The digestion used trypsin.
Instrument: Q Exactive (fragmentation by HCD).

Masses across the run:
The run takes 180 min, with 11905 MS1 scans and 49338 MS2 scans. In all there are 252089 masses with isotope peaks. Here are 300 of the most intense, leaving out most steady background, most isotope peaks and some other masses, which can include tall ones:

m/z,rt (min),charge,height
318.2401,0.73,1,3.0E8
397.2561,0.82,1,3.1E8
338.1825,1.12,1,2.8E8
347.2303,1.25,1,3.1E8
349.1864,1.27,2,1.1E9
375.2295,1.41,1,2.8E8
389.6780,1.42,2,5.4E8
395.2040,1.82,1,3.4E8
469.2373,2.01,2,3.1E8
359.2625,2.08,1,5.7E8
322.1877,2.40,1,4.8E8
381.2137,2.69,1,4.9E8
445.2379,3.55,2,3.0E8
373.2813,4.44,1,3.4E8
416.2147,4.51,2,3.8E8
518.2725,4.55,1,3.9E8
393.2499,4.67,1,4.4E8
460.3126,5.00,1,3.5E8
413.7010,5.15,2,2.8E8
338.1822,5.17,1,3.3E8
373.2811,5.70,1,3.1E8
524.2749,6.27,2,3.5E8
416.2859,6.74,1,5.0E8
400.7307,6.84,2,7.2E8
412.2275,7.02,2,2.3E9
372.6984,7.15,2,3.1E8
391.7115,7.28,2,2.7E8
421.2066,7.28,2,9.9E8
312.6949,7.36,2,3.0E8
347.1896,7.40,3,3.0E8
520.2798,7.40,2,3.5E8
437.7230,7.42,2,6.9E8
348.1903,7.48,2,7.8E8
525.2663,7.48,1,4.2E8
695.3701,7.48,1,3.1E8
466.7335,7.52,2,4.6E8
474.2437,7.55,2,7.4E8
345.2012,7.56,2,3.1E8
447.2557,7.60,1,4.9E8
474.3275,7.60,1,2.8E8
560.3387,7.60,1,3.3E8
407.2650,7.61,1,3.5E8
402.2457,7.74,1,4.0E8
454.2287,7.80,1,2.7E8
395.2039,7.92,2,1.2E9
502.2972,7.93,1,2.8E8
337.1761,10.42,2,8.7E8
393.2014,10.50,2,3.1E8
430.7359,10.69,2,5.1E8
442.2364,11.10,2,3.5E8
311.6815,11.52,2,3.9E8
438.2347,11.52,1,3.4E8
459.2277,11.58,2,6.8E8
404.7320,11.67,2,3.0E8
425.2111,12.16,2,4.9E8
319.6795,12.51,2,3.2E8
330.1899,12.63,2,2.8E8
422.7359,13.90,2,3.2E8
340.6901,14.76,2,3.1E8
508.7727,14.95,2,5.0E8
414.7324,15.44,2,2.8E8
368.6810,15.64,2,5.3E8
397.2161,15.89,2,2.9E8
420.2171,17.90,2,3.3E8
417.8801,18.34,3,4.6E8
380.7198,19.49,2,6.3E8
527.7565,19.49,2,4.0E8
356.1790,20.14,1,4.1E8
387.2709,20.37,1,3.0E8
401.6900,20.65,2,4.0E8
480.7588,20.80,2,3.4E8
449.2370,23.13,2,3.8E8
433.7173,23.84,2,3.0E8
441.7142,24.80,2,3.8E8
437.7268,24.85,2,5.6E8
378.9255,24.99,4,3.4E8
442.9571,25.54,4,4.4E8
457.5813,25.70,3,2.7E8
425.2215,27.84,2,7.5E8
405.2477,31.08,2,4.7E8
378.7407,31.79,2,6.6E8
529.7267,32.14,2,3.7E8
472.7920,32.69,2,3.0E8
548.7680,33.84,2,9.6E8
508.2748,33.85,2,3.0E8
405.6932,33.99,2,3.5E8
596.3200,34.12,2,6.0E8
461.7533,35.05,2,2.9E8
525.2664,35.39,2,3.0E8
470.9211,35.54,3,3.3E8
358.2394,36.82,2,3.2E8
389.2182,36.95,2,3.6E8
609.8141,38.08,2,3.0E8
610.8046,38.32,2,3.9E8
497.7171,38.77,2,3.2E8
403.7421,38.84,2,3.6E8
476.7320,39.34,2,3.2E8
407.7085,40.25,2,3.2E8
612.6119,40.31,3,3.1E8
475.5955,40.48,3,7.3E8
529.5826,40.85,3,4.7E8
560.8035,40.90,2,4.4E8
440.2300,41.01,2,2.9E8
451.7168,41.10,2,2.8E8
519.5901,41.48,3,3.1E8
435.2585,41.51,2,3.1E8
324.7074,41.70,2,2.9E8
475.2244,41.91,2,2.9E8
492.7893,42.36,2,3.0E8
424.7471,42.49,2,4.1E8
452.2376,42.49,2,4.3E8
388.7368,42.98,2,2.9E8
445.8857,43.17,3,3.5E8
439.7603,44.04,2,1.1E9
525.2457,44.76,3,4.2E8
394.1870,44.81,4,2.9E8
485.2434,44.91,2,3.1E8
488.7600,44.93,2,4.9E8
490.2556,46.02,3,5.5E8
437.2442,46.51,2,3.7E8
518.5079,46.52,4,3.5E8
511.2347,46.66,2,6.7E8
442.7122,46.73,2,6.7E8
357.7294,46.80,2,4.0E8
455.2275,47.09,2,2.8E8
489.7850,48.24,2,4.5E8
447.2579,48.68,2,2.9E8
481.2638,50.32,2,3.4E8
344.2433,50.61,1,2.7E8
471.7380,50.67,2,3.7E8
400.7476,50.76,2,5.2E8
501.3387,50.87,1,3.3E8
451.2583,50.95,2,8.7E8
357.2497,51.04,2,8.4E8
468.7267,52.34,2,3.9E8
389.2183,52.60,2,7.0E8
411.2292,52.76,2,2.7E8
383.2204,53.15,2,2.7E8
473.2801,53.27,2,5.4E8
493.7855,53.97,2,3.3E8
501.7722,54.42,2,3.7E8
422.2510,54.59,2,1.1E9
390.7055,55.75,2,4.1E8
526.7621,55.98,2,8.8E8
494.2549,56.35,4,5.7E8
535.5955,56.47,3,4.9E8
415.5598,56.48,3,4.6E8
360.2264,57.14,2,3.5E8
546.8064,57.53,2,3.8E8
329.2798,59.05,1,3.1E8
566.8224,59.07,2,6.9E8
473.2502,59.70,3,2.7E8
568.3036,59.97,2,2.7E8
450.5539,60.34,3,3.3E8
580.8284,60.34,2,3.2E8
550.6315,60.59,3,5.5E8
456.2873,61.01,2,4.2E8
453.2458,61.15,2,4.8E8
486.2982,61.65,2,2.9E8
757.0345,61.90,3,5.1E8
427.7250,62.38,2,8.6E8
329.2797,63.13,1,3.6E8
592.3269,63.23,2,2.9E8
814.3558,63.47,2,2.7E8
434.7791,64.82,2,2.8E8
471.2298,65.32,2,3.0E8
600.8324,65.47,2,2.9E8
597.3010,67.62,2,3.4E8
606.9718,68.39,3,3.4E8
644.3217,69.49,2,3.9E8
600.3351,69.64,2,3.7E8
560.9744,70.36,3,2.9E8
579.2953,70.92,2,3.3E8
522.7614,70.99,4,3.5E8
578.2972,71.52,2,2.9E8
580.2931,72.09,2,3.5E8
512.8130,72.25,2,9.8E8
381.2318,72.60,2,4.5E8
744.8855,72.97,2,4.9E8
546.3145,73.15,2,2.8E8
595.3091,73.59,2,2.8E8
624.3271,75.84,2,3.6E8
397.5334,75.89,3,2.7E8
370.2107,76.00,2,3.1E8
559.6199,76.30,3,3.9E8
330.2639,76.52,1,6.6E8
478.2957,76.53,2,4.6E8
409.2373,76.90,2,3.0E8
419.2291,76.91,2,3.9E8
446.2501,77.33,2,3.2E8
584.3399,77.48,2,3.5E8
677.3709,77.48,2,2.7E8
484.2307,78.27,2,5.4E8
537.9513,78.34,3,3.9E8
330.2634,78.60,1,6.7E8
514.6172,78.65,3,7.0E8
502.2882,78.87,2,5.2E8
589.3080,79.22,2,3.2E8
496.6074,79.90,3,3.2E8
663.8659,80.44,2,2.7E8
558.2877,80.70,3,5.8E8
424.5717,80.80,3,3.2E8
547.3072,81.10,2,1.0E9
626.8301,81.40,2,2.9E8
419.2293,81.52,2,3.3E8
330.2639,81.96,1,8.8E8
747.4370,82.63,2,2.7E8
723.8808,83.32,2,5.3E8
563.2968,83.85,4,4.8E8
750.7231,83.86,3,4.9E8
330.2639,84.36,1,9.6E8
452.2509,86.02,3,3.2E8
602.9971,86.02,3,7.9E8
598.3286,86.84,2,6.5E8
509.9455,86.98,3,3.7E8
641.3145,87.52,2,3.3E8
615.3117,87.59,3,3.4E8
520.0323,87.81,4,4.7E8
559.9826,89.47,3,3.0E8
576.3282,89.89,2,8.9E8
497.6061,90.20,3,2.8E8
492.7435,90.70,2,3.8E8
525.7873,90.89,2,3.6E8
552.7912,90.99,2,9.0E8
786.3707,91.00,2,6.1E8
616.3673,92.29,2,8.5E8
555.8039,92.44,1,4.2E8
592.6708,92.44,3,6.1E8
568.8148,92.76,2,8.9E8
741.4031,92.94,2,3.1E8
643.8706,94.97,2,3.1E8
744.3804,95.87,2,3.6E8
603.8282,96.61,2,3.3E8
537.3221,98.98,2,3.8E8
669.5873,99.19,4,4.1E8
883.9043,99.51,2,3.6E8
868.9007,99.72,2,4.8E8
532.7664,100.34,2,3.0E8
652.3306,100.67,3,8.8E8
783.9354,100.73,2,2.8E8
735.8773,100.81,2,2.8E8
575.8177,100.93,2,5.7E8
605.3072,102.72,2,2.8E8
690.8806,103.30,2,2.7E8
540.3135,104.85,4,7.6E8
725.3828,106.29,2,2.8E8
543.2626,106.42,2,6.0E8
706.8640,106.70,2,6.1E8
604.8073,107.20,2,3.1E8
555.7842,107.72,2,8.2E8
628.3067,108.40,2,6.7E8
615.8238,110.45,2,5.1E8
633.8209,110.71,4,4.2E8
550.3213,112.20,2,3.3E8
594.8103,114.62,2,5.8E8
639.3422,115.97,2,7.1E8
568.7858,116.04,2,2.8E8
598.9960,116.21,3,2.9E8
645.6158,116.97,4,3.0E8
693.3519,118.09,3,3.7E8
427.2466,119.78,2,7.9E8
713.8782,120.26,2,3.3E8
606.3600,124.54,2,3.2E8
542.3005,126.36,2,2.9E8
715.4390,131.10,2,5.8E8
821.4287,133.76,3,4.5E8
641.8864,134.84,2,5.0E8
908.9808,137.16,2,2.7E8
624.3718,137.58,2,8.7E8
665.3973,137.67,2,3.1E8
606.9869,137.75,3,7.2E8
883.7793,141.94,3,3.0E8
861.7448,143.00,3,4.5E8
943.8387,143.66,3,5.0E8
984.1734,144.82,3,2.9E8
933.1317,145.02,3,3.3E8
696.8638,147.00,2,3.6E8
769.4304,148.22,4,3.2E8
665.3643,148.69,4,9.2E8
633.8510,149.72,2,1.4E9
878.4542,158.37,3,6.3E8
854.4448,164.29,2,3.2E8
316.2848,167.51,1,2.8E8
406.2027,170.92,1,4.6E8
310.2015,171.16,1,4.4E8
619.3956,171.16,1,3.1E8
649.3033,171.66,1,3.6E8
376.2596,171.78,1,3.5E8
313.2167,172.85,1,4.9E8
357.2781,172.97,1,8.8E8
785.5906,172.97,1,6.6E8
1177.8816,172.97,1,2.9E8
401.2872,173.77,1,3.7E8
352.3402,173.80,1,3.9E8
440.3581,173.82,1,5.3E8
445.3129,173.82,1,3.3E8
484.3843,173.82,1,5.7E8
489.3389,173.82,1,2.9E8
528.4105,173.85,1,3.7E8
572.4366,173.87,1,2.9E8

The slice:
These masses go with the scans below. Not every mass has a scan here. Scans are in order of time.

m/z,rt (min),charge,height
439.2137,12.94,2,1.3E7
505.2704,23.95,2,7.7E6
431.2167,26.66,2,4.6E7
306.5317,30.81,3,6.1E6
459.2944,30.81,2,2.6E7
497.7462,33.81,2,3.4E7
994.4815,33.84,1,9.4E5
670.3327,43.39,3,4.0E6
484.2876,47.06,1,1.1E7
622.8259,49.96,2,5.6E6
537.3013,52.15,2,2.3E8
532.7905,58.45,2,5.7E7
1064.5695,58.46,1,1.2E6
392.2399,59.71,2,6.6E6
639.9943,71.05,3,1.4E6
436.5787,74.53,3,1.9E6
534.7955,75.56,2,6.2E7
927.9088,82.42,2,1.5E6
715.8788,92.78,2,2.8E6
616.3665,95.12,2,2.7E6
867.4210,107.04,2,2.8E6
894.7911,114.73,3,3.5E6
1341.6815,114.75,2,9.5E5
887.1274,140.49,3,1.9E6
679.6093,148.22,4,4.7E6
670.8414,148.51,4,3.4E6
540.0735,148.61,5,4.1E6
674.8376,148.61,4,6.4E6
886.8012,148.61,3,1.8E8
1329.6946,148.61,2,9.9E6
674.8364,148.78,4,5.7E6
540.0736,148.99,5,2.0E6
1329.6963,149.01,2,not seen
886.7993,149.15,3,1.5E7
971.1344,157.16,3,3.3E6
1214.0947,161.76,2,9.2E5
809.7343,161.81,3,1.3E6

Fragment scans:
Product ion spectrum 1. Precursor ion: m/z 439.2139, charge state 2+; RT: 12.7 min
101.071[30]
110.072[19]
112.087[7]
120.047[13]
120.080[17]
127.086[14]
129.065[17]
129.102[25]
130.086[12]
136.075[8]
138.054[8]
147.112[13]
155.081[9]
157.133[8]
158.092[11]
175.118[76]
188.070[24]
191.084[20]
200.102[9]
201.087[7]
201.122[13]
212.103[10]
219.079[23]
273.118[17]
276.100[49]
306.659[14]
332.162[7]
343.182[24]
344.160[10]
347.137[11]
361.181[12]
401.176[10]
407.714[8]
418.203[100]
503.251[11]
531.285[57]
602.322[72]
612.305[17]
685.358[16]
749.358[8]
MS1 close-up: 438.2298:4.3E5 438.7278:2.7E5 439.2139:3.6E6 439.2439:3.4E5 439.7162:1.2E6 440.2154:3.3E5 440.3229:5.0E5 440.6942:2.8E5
Matched peaks: 101.071 = a2, 112.087 = imm(R-NH3), 129.065 = b2, 158.092 = y1-NH3, 175.118 = y1, 191.084 = AM[Oxidation]-CO internal, 212.103 = b3-CH4SO, 219.079 = AM[Oxidation] internal, 273.118 = y2-NH3, 276.100 = b3, 332.162 = M[Oxidation]AL internal, 347.137 = b4, 361.181 = y3, 401.176 = y4-NH3, 418.203 = y4, 531.285 = y5, 602.322 = y6, 685.358 = y7-CH4SO, 749.358 = y7
Assignment: GAM[Oxidation]ALGADR
Chance of being right: 99%

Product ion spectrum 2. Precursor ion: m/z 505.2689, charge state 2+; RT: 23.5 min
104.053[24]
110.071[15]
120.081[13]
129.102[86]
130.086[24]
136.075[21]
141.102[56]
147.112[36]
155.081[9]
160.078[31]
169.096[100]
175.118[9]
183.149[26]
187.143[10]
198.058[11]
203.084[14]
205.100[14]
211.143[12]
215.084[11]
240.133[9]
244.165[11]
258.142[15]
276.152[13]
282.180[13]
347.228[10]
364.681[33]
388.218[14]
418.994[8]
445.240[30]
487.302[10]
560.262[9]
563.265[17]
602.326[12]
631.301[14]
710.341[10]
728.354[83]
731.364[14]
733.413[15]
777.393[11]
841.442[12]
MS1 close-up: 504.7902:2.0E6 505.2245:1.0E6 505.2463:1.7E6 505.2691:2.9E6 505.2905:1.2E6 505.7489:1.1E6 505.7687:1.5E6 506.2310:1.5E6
Matched peaks: nothing assigned
Assignment: no confident match

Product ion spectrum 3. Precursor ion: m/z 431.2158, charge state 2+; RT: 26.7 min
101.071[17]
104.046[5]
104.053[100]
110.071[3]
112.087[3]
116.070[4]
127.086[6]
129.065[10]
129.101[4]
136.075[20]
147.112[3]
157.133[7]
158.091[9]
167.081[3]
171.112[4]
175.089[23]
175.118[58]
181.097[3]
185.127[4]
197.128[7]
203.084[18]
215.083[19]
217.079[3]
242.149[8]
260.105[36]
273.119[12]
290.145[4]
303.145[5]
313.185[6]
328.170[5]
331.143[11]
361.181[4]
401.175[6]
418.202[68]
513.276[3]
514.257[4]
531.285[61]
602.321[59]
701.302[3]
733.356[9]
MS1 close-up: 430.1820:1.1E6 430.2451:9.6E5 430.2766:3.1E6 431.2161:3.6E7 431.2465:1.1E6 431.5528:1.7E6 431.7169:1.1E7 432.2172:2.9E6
Compared with scan 1, the neutral mass is about 16.00 Da lighter. Shared peaks include that scan's b2, y1, y3, y4, y5 and y6. Shifted by that mass: scan 1's b3 to 260.105, b4 to 331.143, y7 to 733.356.
Matched peaks: 101.071 = a2, 104.053 = imm(M), 112.087 = imm(R-NH3), 129.065 = b2, 157.133 = AL-CO internal, 158.091 = y1-NH3, 171.112 = LG internal, 175.089 = AM-CO internal, 175.118 = y1, 185.127 = AL internal, 203.084 = AM internal, 242.149 = ALG internal, 260.105 = b3, 273.119 = y2-NH3, 290.145 = y2, 303.145 = a4, 313.185 = ALGA internal, 331.143 = b4, 361.181 = y3, 401.175 = y4-NH3, 418.202 = y4, 513.276 = y5-H2O, 514.257 = y5-NH3, 531.285 = y5, 602.321 = y6, 733.356 = y7
Assignment: GAMALGADR
Chance of being right: 99%

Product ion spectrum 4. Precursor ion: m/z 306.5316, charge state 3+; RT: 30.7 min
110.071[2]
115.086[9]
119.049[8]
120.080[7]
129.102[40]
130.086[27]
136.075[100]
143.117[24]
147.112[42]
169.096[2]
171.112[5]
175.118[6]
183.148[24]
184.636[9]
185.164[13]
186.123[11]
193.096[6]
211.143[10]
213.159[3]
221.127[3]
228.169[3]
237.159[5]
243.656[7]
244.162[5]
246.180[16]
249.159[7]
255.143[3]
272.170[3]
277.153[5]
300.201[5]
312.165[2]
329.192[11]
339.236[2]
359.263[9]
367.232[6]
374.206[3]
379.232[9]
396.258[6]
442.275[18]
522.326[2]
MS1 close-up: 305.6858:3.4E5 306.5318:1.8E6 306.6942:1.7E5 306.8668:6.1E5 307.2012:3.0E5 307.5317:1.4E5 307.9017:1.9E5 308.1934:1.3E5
Matched peaks: 129.102 = y1-H2O, 130.086 = y1-NH3, 136.075 = imm(Y), 147.112 = y1, 169.096 = b2-NH3, 183.148 = PI-CO internal, 185.164 = LV-CO internal, 186.123 = b2, 211.143 = PI internal, 213.159 = LV internal, 228.169 = y2-H2O, 246.180 = y2, 249.159 = IY-CO internal, 277.153 = IY internal, 339.236 = KPI internal, 359.263 = y3, 374.206 = PIY internal, 379.232 = b4-NH3, 396.258 = b4, 522.326 = y4
Assignment: GKPIYLVK
Chance of being right: 99%

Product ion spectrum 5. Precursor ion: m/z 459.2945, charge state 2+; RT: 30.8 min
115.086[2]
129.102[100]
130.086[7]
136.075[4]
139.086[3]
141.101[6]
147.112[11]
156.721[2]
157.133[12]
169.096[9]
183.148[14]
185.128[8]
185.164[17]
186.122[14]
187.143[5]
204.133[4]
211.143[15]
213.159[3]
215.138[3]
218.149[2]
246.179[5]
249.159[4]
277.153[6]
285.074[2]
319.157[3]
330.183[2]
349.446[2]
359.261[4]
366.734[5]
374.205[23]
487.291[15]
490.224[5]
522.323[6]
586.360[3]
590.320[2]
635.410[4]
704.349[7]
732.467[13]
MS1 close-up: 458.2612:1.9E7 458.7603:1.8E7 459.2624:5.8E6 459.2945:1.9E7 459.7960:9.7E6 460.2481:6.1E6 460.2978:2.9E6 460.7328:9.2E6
Same neutral mass as scan 4, at another charge and at about the same time. Recurring here: scan 4's b2, y1, y2, y3 and y4.
Matched peaks: 129.102 = y1-H2O, 130.086 = y1-NH3, 136.075 = imm(Y), 147.112 = y1, 169.096 = b2-NH3, 186.122 = b2, 246.179 = y2, 359.261 = y3, 366.734 = y6^2, 374.205 = PIY internal, 487.291 = PIYL internal, 522.323 = y4, 586.360 = PIYLV internal, 635.410 = y5, 732.467 = y6
Assignment: GKPIYLVK
Chance of being right: 99%

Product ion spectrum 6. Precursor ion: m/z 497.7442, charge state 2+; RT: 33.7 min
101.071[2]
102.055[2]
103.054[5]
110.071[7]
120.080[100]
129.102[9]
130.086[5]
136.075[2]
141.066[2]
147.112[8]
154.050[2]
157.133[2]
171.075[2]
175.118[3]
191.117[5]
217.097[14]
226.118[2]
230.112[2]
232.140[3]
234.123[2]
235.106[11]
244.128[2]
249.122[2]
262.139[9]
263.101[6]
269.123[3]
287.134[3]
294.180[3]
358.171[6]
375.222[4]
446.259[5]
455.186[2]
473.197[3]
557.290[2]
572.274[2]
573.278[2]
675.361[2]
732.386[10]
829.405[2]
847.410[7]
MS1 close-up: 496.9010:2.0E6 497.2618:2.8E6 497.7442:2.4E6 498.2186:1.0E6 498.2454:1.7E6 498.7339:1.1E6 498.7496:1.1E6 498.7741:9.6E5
Matched peaks: 101.071 = imm(Q), 120.080 = imm(F), 129.102 = y1-H2O, 130.086 = y1-NH3, 147.112 = y1, 230.112 = TQ internal, 235.106 = a2, 244.128 = y2-H2O, 262.139 = y2, 263.101 = b2, 269.123 = GTQ-H2O internal, 287.134 = GTQ internal, 358.171 = GTQA internal, 375.222 = y3, 446.259 = y4, 557.290 = y5-NH3, 675.361 = y6, 732.386 = y7, 829.405 = y8-H2O, 847.410 = y8
Assignment: FDGTQAIDK
Chance of being right: 99%

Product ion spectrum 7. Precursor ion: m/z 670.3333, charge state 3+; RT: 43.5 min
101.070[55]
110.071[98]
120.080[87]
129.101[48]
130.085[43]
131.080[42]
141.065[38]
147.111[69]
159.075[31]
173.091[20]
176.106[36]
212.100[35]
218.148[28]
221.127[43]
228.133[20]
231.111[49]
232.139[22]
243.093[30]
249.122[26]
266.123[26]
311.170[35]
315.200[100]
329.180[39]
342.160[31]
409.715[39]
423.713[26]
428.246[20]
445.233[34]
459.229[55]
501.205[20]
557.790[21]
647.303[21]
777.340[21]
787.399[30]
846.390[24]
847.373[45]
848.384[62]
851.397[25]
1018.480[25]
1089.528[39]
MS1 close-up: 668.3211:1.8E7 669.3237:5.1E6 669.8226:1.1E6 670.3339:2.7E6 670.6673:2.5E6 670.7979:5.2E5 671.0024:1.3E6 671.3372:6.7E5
Matched peaks: 101.070 = imm(Q), 110.071 = imm(H), 120.080 = imm(F), 129.101 = y1-H2O, 130.085 = y1-NH3, 131.080 = a2, 141.065 = b2-H2O, 147.111 = y1, 159.075 = b2, 173.091 = TA internal, 212.100 = b3-H2O, 218.148 = y2, 266.123 = HQ internal, 315.200 = y3, 423.713 = b8^2, 459.229 = b9^2, 787.399 = y8-CH4SO, 851.397 = y8
Assignment: GTATLHQHALQGFNAM[Oxidation]PAK
Chance of being right: 45%
Other contenders: GTATLHQHAIQGFNAM[Oxidation]PAK (prob. 45%)
Leucine and isoleucine cannot be told apart here.

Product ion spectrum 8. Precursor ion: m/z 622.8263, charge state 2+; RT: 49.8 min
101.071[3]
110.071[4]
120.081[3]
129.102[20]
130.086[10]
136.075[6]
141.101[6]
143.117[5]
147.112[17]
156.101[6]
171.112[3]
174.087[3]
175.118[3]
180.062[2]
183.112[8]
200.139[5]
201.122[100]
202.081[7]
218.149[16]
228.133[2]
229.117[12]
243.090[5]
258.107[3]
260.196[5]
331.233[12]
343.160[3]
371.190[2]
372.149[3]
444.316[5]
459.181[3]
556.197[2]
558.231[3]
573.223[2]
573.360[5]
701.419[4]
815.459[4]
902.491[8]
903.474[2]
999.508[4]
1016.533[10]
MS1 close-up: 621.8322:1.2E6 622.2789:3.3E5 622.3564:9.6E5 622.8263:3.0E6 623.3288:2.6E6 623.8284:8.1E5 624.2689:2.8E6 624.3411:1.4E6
Matched peaks: 101.071 = imm(Q), 129.102 = y1-H2O, 130.086 = y1-NH3, 147.112 = y1, 174.087 = NS-CO internal, 200.139 = y2-H2O, 201.122 = a2, 202.081 = NS internal, 218.149 = y2, 228.133 = IN internal, 229.117 = b2, 258.107 = QE internal, 331.233 = y3, 343.160 = b3, 371.190 = QEI internal, 372.149 = NQE internal, 444.316 = y4, 459.181 = SNQE internal, 573.360 = y5, 701.419 = y6, 815.459 = y7, 902.491 = y8, 999.508 = y9-NH3, 1016.533 = y9
Assignment: DINSNQEILAK
Chance of being right: 99%

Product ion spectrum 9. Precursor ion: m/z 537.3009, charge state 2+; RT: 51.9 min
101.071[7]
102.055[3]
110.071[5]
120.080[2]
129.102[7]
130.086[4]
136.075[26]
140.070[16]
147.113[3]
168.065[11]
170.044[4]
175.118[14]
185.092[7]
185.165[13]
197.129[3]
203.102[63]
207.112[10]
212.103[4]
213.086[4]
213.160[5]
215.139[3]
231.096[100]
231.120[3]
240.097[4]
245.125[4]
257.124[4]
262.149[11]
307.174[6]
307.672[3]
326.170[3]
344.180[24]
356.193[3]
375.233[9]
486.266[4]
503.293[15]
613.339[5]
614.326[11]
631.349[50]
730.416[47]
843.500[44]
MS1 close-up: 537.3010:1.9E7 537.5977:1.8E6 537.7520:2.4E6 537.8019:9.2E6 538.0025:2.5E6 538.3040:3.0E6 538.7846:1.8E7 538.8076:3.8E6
Matched peaks: 101.071 = imm(Q), 102.055 = imm(E), 175.118 = y1, 185.165 = LV-CO internal, 203.102 = a2, 213.086 = b2-H2O, 213.160 = LV internal, 231.096 = b2, 245.125 = y2-NH3, 257.124 = QQ internal, 262.149 = y2, 307.174 = y5-H2O^2, 326.170 = b3-H2O, 344.180 = b3, 356.193 = VQQ internal, 375.233 = y3, 486.266 = y4-NH3, 503.293 = y4, 613.339 = y5-H2O, 614.326 = y5-NH3, 631.349 = y5, 730.416 = y6, 843.500 = y7
Assignment: TELVQQLSR
Chance of being right: 99%

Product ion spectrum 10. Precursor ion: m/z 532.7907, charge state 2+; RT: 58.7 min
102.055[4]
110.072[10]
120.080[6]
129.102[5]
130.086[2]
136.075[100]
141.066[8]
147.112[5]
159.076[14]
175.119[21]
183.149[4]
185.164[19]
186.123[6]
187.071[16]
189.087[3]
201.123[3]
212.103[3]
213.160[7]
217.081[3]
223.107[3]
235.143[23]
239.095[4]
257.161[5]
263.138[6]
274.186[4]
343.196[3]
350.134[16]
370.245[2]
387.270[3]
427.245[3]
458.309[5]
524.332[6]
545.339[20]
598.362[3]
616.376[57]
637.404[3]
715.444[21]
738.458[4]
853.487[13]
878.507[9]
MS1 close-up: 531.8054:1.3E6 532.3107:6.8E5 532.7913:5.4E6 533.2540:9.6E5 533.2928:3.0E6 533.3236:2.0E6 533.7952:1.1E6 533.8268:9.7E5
Matched peaks: 102.055 = imm(E), 136.075 = imm(Y), 159.076 = a2, 175.119 = y1, 185.164 = LV-CO internal, 187.071 = b2, 213.160 = LV internal, 235.143 = YV-CO internal, 257.161 = y2-NH3, 263.138 = YV internal, 274.186 = y2, 343.196 = ASAL internal, 350.134 = b3, 370.245 = y3-NH3, 387.270 = y3, 458.309 = y4, 545.339 = y5, 598.362 = y6-H2O, 616.376 = y6, 715.444 = y7, 878.507 = y8
Assignment: GEYVASALVR
Chance of being right: 99%

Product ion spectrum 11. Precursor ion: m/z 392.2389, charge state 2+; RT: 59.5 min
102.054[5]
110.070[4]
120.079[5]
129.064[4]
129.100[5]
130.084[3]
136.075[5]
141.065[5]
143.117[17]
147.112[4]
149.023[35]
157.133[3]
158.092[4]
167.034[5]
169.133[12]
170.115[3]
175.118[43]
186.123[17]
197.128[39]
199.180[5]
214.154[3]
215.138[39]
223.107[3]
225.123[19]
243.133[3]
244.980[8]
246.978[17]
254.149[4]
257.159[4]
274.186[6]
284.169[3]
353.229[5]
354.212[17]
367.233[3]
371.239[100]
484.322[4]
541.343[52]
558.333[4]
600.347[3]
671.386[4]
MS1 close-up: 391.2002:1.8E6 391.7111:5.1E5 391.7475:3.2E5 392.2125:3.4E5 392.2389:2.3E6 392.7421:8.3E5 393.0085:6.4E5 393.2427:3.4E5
Matched peaks: 102.054 = a1, 158.092 = y1-NH3, 169.133 = PV-CO internal, 175.118 = y1, 197.128 = PV internal, 215.138 = a2, 225.123 = b2-H2O, 243.133 = b2, 257.159 = y2-NH3, 274.186 = y2, 353.229 = y3-H2O, 354.212 = y3-NH3, 367.233 = GLPV internal, 371.239 = y3, 484.322 = y4, 541.343 = y5
Assignment: ELGLPVR
Chance of being right: 99%

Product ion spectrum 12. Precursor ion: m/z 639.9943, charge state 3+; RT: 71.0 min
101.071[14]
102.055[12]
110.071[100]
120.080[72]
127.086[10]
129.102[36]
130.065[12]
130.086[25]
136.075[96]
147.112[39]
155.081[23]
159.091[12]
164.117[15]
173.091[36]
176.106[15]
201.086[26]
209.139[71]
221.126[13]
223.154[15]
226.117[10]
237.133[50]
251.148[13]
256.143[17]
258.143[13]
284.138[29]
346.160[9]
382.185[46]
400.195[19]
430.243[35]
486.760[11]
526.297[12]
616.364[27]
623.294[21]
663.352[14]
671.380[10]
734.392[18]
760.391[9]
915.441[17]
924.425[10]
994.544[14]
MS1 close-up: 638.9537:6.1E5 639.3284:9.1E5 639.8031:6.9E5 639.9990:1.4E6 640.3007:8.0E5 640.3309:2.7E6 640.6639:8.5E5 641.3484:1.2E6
Matched peaks: 102.055 = imm(E), 110.071 = imm(H), 120.080 = imm(F), 127.086 = PG-CO internal, 129.102 = y1-H2O, 130.086 = y1-NH3, 136.075 = imm(Y), 147.112 = y1, 155.081 = PG internal, 159.091 = imm(W), 209.139 = a2, 223.154 = HI-CO internal, 237.133 = b2, 251.148 = HI internal, 256.143 = PW-CO internal, 258.143 = y2-H2O, 284.138 = PW internal, 346.160 = AHH internal, 382.185 = b3-H2O, 400.195 = b3, 526.297 = y4, 623.294 = b6-H2O, 663.352 = y5, 734.392 = y6, 924.425 = b8, 994.544 = y8
Assignment: HVYPGSPWFIAHHIEK
Chance of being right: 90%

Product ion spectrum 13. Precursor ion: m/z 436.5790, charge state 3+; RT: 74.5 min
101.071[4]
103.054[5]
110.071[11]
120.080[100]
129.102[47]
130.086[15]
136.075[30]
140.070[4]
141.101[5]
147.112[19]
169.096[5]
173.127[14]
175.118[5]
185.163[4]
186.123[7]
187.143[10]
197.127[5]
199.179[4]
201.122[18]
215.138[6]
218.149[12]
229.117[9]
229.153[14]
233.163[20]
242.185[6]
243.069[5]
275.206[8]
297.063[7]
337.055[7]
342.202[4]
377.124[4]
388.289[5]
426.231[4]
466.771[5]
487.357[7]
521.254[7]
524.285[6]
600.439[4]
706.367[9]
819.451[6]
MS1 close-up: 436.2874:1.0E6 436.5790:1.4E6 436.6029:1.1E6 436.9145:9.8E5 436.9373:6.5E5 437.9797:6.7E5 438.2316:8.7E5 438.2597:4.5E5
Matched peaks: 120.080 = imm(F), 129.102 = y1-H2O, 130.086 = y1-NH3, 147.112 = y1, 201.122 = y2-NH3, 218.149 = y2, 229.117 = LD internal, 233.163 = a2, 342.202 = LDL internal, 466.771 = y8^2, 521.254 = y5, 524.285 = y9^2, 706.367 = y6, 819.451 = y7
Assignment: FLDLIK[Carbamidomethyl]SSEAK
Chance of being right: 90%

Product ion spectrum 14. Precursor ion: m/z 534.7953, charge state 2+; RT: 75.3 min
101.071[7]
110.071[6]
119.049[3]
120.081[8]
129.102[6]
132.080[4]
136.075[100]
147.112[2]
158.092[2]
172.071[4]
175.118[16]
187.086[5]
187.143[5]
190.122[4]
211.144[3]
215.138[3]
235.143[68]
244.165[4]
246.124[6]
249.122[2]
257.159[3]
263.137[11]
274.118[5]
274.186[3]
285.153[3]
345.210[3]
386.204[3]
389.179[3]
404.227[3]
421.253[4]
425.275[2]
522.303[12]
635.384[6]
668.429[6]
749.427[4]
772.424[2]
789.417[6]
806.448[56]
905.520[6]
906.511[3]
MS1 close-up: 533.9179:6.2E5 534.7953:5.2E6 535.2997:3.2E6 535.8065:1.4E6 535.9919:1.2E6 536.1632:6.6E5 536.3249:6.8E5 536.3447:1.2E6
Matched peaks: 120.081 = imm(F), 136.075 = imm(Y), 158.092 = y1-NH3, 172.071 = GN internal, 175.118 = y1, 187.143 = LT-CO internal, 215.138 = LT internal, 235.143 = a2, 249.122 = TF internal, 257.159 = y2-NH3, 263.137 = b2, 274.186 = y2, 285.153 = GNL internal, 386.204 = GNLT internal, 404.227 = y3-NH3, 421.253 = y3, 522.303 = y4, 635.384 = y5, 749.427 = y6, 789.417 = y7-NH3, 806.448 = y7, 905.520 = y8
Assignment: YVGNLTFVR
Chance of being right: 99%

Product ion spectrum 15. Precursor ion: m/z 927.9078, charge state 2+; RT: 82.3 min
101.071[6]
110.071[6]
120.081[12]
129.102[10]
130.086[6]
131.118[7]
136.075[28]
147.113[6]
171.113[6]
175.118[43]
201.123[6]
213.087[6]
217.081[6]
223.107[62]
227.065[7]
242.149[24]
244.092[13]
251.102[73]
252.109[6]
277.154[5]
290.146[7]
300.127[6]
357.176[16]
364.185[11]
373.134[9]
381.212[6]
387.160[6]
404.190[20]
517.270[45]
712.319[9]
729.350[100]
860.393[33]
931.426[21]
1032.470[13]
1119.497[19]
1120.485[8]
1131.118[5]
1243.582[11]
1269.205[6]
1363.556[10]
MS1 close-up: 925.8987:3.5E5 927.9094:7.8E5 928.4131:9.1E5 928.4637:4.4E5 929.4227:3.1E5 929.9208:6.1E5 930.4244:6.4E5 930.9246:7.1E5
Matched peaks: 101.071 = imm(Q), 136.075 = imm(Y), 175.118 = y1, 213.087 = PD internal, 217.081 = ES internal, 223.107 = a2, 242.149 = IQ internal, 244.092 = QD internal, 251.102 = b2, 277.154 = YI internal, 290.146 = y2, 357.176 = IQD internal, 364.185 = b3, 373.134 = QDE internal, 387.160 = y3-NH3, 404.190 = y3, 517.270 = y4, 712.319 = y6-NH3, 729.350 = y6, 860.393 = y7, 931.426 = y8, 1032.470 = y9, 1119.497 = y10, 1363.556 = y12
Assignment: SYIQDESTAMPDINDR
Chance of being right: 99%

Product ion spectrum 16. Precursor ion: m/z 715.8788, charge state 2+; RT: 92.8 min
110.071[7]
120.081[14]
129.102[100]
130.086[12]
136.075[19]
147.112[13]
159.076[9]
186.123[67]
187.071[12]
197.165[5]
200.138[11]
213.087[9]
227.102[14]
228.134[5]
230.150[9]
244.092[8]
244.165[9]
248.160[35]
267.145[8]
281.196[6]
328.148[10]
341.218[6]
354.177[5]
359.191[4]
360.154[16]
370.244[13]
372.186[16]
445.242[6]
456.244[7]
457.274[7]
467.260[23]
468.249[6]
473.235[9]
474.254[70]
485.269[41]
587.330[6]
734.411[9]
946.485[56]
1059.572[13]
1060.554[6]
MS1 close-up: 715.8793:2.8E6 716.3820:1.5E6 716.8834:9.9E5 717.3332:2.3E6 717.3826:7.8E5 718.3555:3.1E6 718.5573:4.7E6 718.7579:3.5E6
Matched peaks: 120.081 = imm(F), 129.102 = y1-H2O, 130.086 = y1-NH3, 147.112 = y1, 159.076 = a2, 186.123 = GK internal, 187.071 = b2, 213.087 = PD internal, 227.102 = PE internal, 230.150 = y2-H2O, 244.092 = b3, 248.160 = y2, 328.148 = PET internal, 354.177 = b4-H2O, 359.191 = y3-H2O, 360.154 = PDF internal, 370.244 = AGKL internal, 372.186 = b4, 456.244 = y4-H2O, 457.274 = a5, 467.260 = b5-H2O, 473.235 = LPDF internal, 474.254 = y4, 485.269 = b5, 734.411 = y6, 946.485 = y8, 1059.572 = y9
Assignment: DAGKLPDFLPETK
Chance of being right: 99%

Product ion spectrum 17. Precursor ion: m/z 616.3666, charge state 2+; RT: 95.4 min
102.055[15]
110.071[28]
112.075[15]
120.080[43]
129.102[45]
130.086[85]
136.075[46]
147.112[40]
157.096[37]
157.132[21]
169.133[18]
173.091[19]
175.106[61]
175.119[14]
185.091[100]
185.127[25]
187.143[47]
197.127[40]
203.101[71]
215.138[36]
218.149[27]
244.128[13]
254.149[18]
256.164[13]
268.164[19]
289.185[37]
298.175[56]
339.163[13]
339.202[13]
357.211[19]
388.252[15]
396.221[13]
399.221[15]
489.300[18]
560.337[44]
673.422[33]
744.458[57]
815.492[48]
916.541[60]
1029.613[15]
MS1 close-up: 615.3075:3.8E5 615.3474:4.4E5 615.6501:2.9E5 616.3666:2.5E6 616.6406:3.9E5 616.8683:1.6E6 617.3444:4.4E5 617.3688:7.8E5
Matched peaks: 129.102 = y1-H2O, 130.086 = y1-NH3, 147.112 = y1, 157.132 = AI-CO internal, 173.091 = TA internal, 175.106 = a2, 185.091 = b2-H2O, 185.127 = AI internal, 187.143 = TL-CO internal, 197.127 = TL-H2O internal, 203.101 = b2, 215.138 = TL internal, 218.149 = y2, 244.128 = TAA internal, 256.164 = AAI internal, 289.185 = y3, 298.175 = b3-H2O, 357.211 = LTAA internal, 388.252 = y4, 399.221 = b4-H2O, 489.300 = y5, 560.337 = y6, 673.422 = y7, 744.458 = y8, 815.492 = y9, 916.541 = y10
Assignment: TTLTAAIATVAAK
Chance of being right: 99%

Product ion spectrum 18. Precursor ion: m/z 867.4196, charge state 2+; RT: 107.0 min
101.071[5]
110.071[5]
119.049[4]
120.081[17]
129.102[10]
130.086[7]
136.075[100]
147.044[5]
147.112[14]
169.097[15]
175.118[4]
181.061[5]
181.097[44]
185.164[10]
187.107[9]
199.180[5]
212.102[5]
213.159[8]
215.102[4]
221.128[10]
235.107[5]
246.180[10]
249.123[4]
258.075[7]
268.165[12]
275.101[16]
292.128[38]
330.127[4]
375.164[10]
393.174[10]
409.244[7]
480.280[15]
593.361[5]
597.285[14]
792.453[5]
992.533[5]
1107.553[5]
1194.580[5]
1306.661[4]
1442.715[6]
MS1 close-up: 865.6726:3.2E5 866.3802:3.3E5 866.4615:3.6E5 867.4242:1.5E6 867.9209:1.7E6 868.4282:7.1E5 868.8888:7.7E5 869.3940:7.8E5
Matched peaks: 101.071 = imm(Q), 120.081 = imm(F), 129.102 = y1-H2O, 130.086 = y1-NH3, 136.075 = imm(Y), 147.112 = y1, 221.128 = TF-CO internal, 235.107 = FS internal, 246.180 = y2, 249.123 = TF internal, 275.101 = b2-NH3, 292.128 = b2, 375.164 = b3-H2O, 393.174 = b3, 409.244 = y3, 480.280 = y4, 593.361 = y5, 792.453 = y7, 992.533 = y9, 1107.553 = y10, 1194.580 = y11, 1442.715 = y13
Assignment: YQTFSDAEQAIAYVK
Chance of being right: 99%

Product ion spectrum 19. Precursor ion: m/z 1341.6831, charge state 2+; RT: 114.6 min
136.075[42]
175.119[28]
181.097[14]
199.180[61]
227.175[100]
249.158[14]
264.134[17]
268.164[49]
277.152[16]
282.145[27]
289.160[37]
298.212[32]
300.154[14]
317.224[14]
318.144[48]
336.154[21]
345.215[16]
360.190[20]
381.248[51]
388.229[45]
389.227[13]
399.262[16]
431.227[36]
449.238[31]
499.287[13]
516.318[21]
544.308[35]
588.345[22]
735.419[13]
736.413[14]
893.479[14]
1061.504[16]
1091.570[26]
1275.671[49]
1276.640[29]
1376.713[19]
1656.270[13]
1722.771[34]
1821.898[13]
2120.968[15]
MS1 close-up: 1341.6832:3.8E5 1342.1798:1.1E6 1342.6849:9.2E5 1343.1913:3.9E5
Matched peaks: 136.075 = imm(Y), 175.119 = y1, 199.180 = a2, 227.175 = b2, 264.134 = PSP-H2O internal, 282.145 = PSP internal, 289.160 = y2, 298.212 = b3, 300.154 = PTT internal, 318.144 = ATY-H2O internal, 336.154 = ATY internal, 381.248 = b4-H2O, 388.229 = y3, 399.262 = b4, 449.238 = IATY internal, 544.308 = b5-H2O, 588.345 = y5, 735.419 = y6, 893.479 = y8, 1091.570 = y10, 1275.671 = y12, 1276.640 = y25-NH3^2, 1376.713 = y13, 1821.898 = y18
Assignment: LIATYPTTVGSSDTPSPTGTFSIVNR
Chance of being right: 99%

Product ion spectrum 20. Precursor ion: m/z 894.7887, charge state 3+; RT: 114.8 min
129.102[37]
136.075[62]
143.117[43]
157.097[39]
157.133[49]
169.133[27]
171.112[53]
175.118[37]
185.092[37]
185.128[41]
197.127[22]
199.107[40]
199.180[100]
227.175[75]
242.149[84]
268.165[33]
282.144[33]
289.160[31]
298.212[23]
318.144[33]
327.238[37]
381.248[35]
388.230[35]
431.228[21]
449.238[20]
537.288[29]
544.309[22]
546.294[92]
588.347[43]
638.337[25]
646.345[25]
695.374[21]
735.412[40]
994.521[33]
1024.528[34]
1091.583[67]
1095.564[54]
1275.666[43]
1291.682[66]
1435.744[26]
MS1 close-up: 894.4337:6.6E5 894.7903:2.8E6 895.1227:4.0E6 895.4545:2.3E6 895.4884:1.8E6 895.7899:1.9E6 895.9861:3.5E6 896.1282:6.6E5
Same neutral mass as scan 19, at another charge and at about the same time. Shared peaks include that scan's b3, y1, y2, y3, y5, y6, y10 and y12.
Matched peaks: 129.102 = VG-CO internal, 136.075 = imm(Y), 157.097 = VG internal, 171.112 = PT-CO internal, 175.118 = y1, 185.092 = PS internal, 199.107 = PT internal, 199.180 = a2, 227.175 = b2, 282.144 = PSP internal, 289.160 = y2, 298.212 = b3, 381.248 = b4-H2O, 388.230 = y3, 449.238 = IATY internal, 537.288 = y10-H2O^2, 544.309 = b5-H2O, 546.294 = y10^2, 588.347 = y5, 638.337 = y12^2, 735.412 = y6, 994.521 = y9, 1091.583 = y10, 1275.666 = y12
Assignment: LIATYPTTVGSSDTPSPTGTFSIVNR
Chance of being right: 90%
Probably mixed in: AIGIGSPVASLESNYALK (2+, m/z 895.49): 185.128 = b2, 242.149 = b3, 695.374 = y6, 1024.528 = y9, 1095.564 = y10, 1291.682 = y12, 1435.744 = y14

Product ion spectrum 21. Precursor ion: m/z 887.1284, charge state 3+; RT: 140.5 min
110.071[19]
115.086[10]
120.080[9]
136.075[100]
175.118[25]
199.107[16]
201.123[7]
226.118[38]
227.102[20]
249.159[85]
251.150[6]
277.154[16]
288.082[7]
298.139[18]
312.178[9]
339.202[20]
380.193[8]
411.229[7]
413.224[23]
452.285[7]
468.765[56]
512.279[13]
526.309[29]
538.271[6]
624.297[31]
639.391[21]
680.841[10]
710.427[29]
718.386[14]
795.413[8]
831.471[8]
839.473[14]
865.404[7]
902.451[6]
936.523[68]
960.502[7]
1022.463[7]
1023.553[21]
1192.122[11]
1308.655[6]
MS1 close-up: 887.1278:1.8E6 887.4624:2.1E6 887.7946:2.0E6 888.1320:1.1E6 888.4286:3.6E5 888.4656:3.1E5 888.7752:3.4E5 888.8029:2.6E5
Matched peaks: 110.071 = imm(H), 136.075 = imm(Y), 175.118 = y1, 199.107 = PE-CO internal, 201.123 = LS internal, 226.118 = PQ internal, 227.102 = PE internal, 249.159 = a2, 251.150 = HI internal, 277.154 = b2, 288.082 = N[Deamidated]GD internal, 298.139 = PEA internal, 312.178 = y2, 339.202 = LPQ internal, 380.193 = LEH internal, 411.229 = y7-H2O^2, 413.224 = y3, 452.285 = LPQL internal, 468.765 = y8^2, 512.279 = y9^2, 526.309 = y4, 639.391 = y5, 710.427 = y6, 718.386 = PQLLEH internal, 839.473 = y7, 902.451 = b16-NH3^2, 936.523 = y8, 1023.553 = y9, 1192.122 = y21^2
Assignment: YLPQLLEHIEN[Deamidated]GDLSPEAIITHR
Chance of being right: 65%
Other contenders: YLPQ[Deamidated]LLEHIENGDLSPEAIITHR (prob. 5%)
The site of the modification is ambiguous.

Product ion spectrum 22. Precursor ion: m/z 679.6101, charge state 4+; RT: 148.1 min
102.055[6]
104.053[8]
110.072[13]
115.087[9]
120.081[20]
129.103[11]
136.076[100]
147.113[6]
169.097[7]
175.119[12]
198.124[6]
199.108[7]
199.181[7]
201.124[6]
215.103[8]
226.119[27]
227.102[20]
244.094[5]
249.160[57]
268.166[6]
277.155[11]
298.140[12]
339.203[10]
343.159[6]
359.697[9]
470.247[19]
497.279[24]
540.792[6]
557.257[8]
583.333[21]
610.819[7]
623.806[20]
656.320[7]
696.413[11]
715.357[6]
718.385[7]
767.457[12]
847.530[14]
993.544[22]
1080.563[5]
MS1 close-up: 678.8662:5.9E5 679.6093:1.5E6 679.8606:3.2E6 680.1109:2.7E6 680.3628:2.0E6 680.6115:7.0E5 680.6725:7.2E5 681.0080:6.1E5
Matched peaks: 102.055 = imm(E), 110.072 = imm(H), 136.076 = imm(Y), 175.119 = y1, 198.124 = PQ-CO internal, 199.108 = PE-CO internal, 201.124 = LS internal, 226.119 = PQ internal, 227.102 = PE internal, 244.094 = EN internal, 249.160 = a2, 277.155 = b2, 298.140 = PEA internal, 339.203 = LPQ internal, 470.247 = y3, 497.279 = y8^2, 540.792 = y9^2, 583.333 = y4, 696.413 = y5, 718.385 = PQLLEH internal, 767.457 = y6, 993.544 = y8, 1080.563 = y9
Assignment: YLPQLLEHIENGDLSPEAIITH[Carbamidomethyl]R
Chance of being right: 40%

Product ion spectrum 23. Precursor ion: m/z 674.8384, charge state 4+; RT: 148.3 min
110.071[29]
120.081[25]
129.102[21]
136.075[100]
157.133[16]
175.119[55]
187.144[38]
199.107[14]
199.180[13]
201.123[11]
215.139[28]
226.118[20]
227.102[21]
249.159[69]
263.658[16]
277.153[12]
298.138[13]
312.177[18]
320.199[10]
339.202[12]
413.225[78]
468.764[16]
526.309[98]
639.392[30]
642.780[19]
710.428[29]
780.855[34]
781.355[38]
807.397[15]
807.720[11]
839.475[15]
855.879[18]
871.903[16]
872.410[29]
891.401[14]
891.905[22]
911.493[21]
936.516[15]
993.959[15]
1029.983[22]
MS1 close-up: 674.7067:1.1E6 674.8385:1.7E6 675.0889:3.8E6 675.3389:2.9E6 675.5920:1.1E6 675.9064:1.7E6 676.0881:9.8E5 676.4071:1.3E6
Matched peaks: 110.071 = imm(H), 136.075 = imm(Y), 175.119 = y1, 187.144 = IT-CO internal, 199.107 = PE-CO internal, 201.123 = LS internal, 215.139 = IT internal, 226.118 = PQ internal, 227.102 = PE internal, 249.159 = a2, 263.658 = y4^2, 277.153 = b2, 298.138 = PEA internal, 312.177 = y2, 320.199 = y5^2, 339.202 = LPQ internal, 413.225 = y3, 468.764 = y8^2, 526.309 = y4, 639.392 = y5, 710.428 = y6, 780.855 = b13^2, 781.355 = b13^2 M+1, 807.397 = y21^3, 839.475 = y7, 871.903 = b15-H2O^2, 872.410 = b15-H2O^2 M+1, 936.516 = y8, 993.959 = b17^2
Assignment: YLPQLLEHIENGDLSPEAIITHR plus a calcium ion in place of two protons (+37.947 Da), site not determined
Chance of being right: 40%

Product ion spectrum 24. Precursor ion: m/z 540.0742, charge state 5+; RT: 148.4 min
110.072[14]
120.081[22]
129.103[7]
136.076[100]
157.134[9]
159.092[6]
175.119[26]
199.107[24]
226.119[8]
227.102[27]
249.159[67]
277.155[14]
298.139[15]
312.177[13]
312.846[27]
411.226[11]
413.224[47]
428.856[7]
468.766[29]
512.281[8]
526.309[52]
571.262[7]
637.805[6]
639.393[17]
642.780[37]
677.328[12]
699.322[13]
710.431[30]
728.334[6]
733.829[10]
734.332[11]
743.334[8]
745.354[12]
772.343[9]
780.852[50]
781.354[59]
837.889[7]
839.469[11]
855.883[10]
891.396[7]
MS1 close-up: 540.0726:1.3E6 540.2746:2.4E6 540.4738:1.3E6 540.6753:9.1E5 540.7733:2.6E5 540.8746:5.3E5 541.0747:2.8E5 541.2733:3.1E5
Matched peaks: 110.072 = imm(H), 136.076 = imm(Y), 175.119 = y1, 199.107 = PE-CO internal, 226.119 = PQ internal, 227.102 = PE internal, 249.159 = a2, 277.155 = b2, 298.139 = PEA internal, 312.177 = y2, 312.846 = y8^3, 411.226 = PEAI internal, 413.224 = y3, 468.766 = y8^2, 512.281 = y9^2, 526.309 = y4, 637.805 = b10^2, 639.393 = y5, 710.431 = y6, 772.343 = b13-NH3^2, 780.852 = b13^2, 781.354 = b13^2 M+1, 839.469 = y7
Assignment: YLPQLLEHIENGDLSPEAIITHR and a potassium ion in place of a proton (+37.956 Da), position not fixed by the fragments
Chance of being right: 90%

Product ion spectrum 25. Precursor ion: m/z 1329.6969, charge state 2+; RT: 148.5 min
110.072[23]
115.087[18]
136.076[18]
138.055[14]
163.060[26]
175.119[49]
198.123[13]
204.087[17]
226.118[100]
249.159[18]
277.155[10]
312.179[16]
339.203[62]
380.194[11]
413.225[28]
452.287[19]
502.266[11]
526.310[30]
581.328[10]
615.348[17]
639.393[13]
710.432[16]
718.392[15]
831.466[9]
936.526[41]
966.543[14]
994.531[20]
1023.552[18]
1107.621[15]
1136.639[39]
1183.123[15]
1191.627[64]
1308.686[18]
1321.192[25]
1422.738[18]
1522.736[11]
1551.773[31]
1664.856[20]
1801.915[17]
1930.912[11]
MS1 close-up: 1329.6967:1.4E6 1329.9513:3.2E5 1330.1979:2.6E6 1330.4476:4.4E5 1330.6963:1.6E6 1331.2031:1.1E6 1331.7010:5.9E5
Compared with scan 24, this peptide measures about 37.96 Da lighter. Shared peaks include that scan's b2, y1, y2, y3, y4, y5 and y6.
Matched peaks: 110.072 = imm(H), 136.076 = imm(Y), 175.119 = y1, 198.123 = PQ-CO internal, 226.118 = PQ internal, 249.159 = a2, 277.155 = b2, 312.179 = y2, 339.203 = LPQ internal, 380.194 = LEH internal, 413.225 = y3, 452.287 = LPQL internal, 502.266 = b4, 526.310 = y4, 581.328 = PQLLE internal, 615.348 = b5, 639.393 = y5, 710.432 = y6, 718.392 = PQLLEH internal, 936.526 = y8, 966.543 = a8, 994.531 = b8, 1023.552 = y9, 1107.621 = b9, 1136.639 = y10, 1183.123 = y21-NH3^2, 1191.627 = y21^2, 1308.686 = y12, 1321.192 = parent-NH3^2, 1422.738 = y13, 1522.736 = b13, 1551.773 = y14, 1664.856 = y15, 1801.915 = y16
Assignment: YLPQLLEHIENGDLSPEAIITHR
Chance of being right: 99%

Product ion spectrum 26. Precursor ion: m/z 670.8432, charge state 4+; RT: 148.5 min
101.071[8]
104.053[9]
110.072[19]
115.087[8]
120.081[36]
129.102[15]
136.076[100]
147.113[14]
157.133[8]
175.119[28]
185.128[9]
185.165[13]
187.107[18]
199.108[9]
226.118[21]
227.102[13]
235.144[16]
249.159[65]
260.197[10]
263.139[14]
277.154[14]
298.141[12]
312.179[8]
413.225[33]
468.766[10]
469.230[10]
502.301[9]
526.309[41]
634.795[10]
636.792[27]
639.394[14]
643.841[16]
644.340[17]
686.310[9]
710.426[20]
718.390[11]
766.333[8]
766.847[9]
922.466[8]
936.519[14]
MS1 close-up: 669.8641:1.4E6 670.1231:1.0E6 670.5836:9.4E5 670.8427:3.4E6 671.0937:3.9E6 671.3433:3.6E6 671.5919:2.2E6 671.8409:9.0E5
Matched peaks: 101.071 = imm(Q), 110.072 = imm(H), 136.076 = imm(Y), 157.133 = AI-CO internal, 175.119 = y1, 185.128 = AI internal, 199.108 = PE-CO internal, 226.118 = PQ internal, 227.102 = PE internal, 249.159 = a2, 277.154 = b2, 298.141 = PEA internal, 312.179 = y2, 413.225 = y3, 468.766 = y8^2, 526.309 = y4, 639.394 = y5, 710.426 = y6, 936.519 = y8
Assignment: YLPQLLEHIENGDLSPEAIITHR + a sodium ion in place of a proton (+21.982 Da) (site open)
Chance of being right: 40%

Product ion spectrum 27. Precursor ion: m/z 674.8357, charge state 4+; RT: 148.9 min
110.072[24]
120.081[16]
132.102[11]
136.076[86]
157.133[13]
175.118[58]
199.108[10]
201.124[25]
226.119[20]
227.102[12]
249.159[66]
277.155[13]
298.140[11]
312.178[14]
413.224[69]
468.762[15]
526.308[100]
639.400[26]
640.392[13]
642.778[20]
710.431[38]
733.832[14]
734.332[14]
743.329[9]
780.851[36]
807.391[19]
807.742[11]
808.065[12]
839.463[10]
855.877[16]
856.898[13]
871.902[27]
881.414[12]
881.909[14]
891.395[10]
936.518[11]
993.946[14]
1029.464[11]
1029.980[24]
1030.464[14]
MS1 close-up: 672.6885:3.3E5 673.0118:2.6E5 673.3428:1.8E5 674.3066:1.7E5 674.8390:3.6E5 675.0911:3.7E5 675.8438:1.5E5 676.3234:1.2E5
Matched peaks: 110.072 = imm(H), 136.076 = imm(Y), 175.118 = y1, 199.108 = PE-CO internal, 201.124 = LS internal, 226.119 = PQ internal, 227.102 = PE internal, 249.159 = a2, 277.155 = b2, 298.140 = PEA internal, 312.178 = y2, 413.224 = y3, 468.762 = y8^2, 526.308 = y4, 639.400 = y5, 710.431 = y6, 780.851 = b13^2, 807.391 = y21^3, 839.463 = y7, 871.902 = b15-H2O^2, 936.518 = y8, 993.946 = b17^2, 1029.464 = b18^2
Assignment: YLPQLLEHIENGDLSPEAIITHR and a calcium ion in place of two protons (+37.947 Da), position not fixed by the fragments
Chance of being right: 40%

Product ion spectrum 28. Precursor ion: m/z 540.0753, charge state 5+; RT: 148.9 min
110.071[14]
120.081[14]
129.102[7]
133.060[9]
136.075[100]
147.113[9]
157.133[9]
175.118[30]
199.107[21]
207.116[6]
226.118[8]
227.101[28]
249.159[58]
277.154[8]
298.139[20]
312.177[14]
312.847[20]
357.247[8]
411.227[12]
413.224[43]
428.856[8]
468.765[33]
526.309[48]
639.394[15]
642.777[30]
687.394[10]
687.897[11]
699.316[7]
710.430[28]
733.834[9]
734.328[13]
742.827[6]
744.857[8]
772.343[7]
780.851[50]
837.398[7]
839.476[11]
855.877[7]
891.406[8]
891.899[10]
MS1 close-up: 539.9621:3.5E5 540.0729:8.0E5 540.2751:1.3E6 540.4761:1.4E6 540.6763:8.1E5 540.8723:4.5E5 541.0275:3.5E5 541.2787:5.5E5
The same precursor as scan 24. Recurring here: scan 24's y2, y3, y4, y5, y6, y7, y8^2 and y8^3.
Matched peaks: 110.071 = imm(H), 136.075 = imm(Y), 175.118 = y1, 199.107 = PE-CO internal, 207.116 = y3^2, 226.118 = PQ internal, 227.101 = PE internal, 249.159 = a2, 277.154 = b2, 298.139 = PEA internal, 312.177 = y2, 312.847 = y8^3, 413.224 = y3, 468.765 = y8^2, 526.309 = y4, 639.394 = y5, 710.430 = y6, 772.343 = b13-NH3^2, 780.851 = b13^2, 837.398 = b14^2, 839.476 = y7
Assignment: YLPQLLEHIENGDLSPEAIITHR with a potassium ion in place of a proton (+37.956 Da); the site is not settled
Chance of being right: 90%

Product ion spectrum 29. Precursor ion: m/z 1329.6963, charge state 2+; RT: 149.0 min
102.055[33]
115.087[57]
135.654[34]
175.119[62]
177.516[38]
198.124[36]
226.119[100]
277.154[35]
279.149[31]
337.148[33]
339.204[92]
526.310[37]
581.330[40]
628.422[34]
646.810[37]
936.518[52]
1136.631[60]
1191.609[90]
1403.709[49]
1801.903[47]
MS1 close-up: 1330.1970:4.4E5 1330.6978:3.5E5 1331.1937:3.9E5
Same precursor as scan 25. Recurring here: that scan's b2, y1, y4, y8, y10, y16 and y21^2.
Matched peaks: 102.055 = imm(E), 175.119 = y1, 277.154 = b2, 526.310 = y4, 936.518 = y8, 1136.631 = y10, 1191.609 = y21^2, 1801.903 = y16
Assignment: YLPQLLEHIENGDLSPEAIITHR
Chance of being right: 90%

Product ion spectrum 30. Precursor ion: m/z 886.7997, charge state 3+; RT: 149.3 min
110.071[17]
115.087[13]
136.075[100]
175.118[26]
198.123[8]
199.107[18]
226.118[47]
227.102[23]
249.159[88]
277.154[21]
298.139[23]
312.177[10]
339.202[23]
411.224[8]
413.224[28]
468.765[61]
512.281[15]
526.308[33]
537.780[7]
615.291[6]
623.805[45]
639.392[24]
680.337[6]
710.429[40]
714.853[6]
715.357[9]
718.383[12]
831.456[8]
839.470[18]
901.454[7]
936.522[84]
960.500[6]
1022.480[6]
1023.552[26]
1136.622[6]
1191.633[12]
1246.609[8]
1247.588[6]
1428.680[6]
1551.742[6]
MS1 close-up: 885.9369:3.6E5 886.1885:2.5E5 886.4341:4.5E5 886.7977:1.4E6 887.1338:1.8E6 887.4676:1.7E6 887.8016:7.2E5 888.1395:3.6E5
Same neutral mass as scan 29, at another charge and at about the same time. The peaks in common include scan 29's b2, y1, y4 and y8.
Matched peaks: 110.071 = imm(H), 136.075 = imm(Y), 175.118 = y1, 198.123 = PQ-CO internal, 199.107 = PE-CO internal, 226.118 = PQ internal, 227.102 = PE internal, 249.159 = a2, 277.154 = b2, 298.139 = PEA internal, 312.177 = y2, 339.202 = LPQ internal, 411.224 = PEAI internal, 413.224 = y3, 468.765 = y8^2, 512.281 = y9^2, 526.308 = y4, 639.392 = y5, 710.429 = y6, 718.383 = PQLLEH internal, 839.470 = y7, 901.454 = y16^2, 936.522 = y8, 1023.552 = y9
Assignment: YLPQLLEHIENGDLSPEAIITHR
Chance of being right: 99%

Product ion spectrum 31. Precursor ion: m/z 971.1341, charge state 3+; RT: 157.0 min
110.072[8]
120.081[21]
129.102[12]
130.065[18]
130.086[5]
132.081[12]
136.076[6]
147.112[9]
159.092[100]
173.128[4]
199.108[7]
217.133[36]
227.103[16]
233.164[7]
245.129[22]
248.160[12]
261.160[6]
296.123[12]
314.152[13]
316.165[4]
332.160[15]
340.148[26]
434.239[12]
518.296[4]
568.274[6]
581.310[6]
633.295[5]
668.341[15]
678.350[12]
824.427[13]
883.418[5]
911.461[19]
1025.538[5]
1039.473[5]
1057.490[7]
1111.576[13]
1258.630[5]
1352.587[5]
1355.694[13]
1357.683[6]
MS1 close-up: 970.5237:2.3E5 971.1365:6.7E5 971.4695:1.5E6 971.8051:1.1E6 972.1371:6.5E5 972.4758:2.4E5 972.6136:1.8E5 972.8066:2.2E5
Matched peaks: 110.072 = imm(H), 120.081 = imm(F), 129.102 = y1-H2O, 130.086 = y1-NH3, 147.112 = y1, 159.092 = imm(W), 173.128 = a2, 199.108 = PE-CO internal, 217.133 = PF-CO internal, 227.103 = PE internal, 245.129 = PF internal, 248.160 = y2, 316.165 = PFA internal, 332.160 = PFS internal, 434.239 = y3, 568.274 = b5, 581.310 = y4, 633.295 = b12-H2O^2, 668.341 = y5, 678.350 = y12^2, 824.427 = y7, 883.418 = b8, 911.461 = y8, 1039.473 = b10-H2O, 1057.490 = b10, 1111.576 = y10, 1258.630 = y11, 1355.694 = y12
Assignment: LSSE[Methyl]HPFASSPESWPFSLSGVSFWTK
Chance of being right: 80%

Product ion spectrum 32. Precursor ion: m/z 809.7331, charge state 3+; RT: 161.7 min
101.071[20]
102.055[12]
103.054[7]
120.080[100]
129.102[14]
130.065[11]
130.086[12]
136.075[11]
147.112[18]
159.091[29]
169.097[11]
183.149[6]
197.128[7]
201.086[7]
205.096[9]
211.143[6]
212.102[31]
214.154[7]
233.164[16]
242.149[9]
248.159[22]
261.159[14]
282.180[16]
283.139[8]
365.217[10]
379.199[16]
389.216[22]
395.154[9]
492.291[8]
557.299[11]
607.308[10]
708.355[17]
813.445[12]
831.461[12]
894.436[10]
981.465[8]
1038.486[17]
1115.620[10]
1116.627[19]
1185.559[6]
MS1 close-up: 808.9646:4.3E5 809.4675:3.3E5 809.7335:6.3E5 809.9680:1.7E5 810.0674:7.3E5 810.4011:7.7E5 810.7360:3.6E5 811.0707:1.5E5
Matched peaks: 102.055 = imm(E), 120.080 = imm(F), 129.102 = y1-H2O, 130.086 = y1-NH3, 147.112 = y1, 159.091 = imm(W), 169.097 = PA internal, 183.149 = a2, 201.086 = AE internal, 205.096 = FG internal, 211.143 = b2, 212.102 = PN internal, 248.159 = y2, 282.180 = b3, 283.139 = PNA internal, 379.199 = y3, 607.308 = y5, 708.355 = y6, 813.445 = b8-H2O, 831.461 = b8, 894.436 = y7, 981.465 = y8, 1038.486 = y9, 1185.559 = y10
Assignment: LPALTTFSPNAEFGSWTDIMTK
Chance of being right: 99%

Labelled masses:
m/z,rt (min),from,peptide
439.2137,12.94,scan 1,GAM[Oxidation]ALGADR
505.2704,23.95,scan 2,unlabelled
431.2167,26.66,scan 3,GAMALGADR
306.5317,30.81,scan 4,GKPIYLVK
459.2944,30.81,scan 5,GKPIYLVK
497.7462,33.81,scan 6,FDGTQAIDK
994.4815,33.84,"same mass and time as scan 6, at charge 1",FDGTQAIDK
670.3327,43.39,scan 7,GTATLHQHALQGFNAM[Oxidation]PAK (I or L uncertain)
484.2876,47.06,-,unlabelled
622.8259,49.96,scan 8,DINSNQEILAK
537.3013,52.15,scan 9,TELVQQLSR
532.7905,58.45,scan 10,GEYVASALVR
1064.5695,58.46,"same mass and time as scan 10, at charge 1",GEYVASALVR
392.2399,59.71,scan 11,ELGLPVR
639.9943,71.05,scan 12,HVYPGSPWFIAHHIEK
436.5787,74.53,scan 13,FLDLIK[Carbamidomethyl]SSEAK
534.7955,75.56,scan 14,YVGNLTFVR
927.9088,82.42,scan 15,SYIQDESTAMPDINDR
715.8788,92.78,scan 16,DAGKLPDFLPETK
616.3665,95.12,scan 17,TTLTAAIATVAAK
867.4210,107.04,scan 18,YQTFSDAEQAIAYVK
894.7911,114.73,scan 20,LIATYPTTVGSSDTPSPTGTFSIVNR
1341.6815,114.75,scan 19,LIATYPTTVGSSDTPSPTGTFSIVNR
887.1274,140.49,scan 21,YLPQLLEHIEN[Deamidated]GDLSPEAIITHR (uncertain)
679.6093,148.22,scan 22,YLPQLLEHIENGDLSPEAIITH[Carbamidomethyl]R (only a guess)
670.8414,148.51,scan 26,"YLPQLLEHIENGDLSPEAIITHR plus a sodium ion in place of a proton (+21.982 Da), site not determined (only a guess)"
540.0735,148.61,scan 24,"YLPQLLEHIENGDLSPEAIITHR plus a potassium ion in place of a proton (+37.956 Da), site not determined"
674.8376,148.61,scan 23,"YLPQLLEHIENGDLSPEAIITHR plus a calcium ion in place of two protons (+37.947 Da), site not determined (only a guess)"
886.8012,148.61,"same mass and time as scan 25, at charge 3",YLPQLLEHIENGDLSPEAIITHR
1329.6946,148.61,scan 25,YLPQLLEHIENGDLSPEAIITHR
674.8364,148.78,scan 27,"YLPQLLEHIENGDLSPEAIITHR, carrying a calcium ion in place of two protons (+37.947 Da) at an undetermined site (only a guess)"
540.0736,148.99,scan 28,YLPQLLEHIENGDLSPEAIITHR + a potassium ion in place of a proton (+37.956 Da) (site open)
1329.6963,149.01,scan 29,YLPQLLEHIENGDLSPEAIITHR
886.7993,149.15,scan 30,YLPQLLEHIENGDLSPEAIITHR
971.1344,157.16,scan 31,LSSE[Methyl]HPFASSPESWPFSLSGVSFWTK (uncertain)
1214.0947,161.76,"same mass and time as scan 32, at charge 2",LPALTTFSPNAEFGSWTDIMTK
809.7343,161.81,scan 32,LPALTTFSPNAEFGSWTDIMTK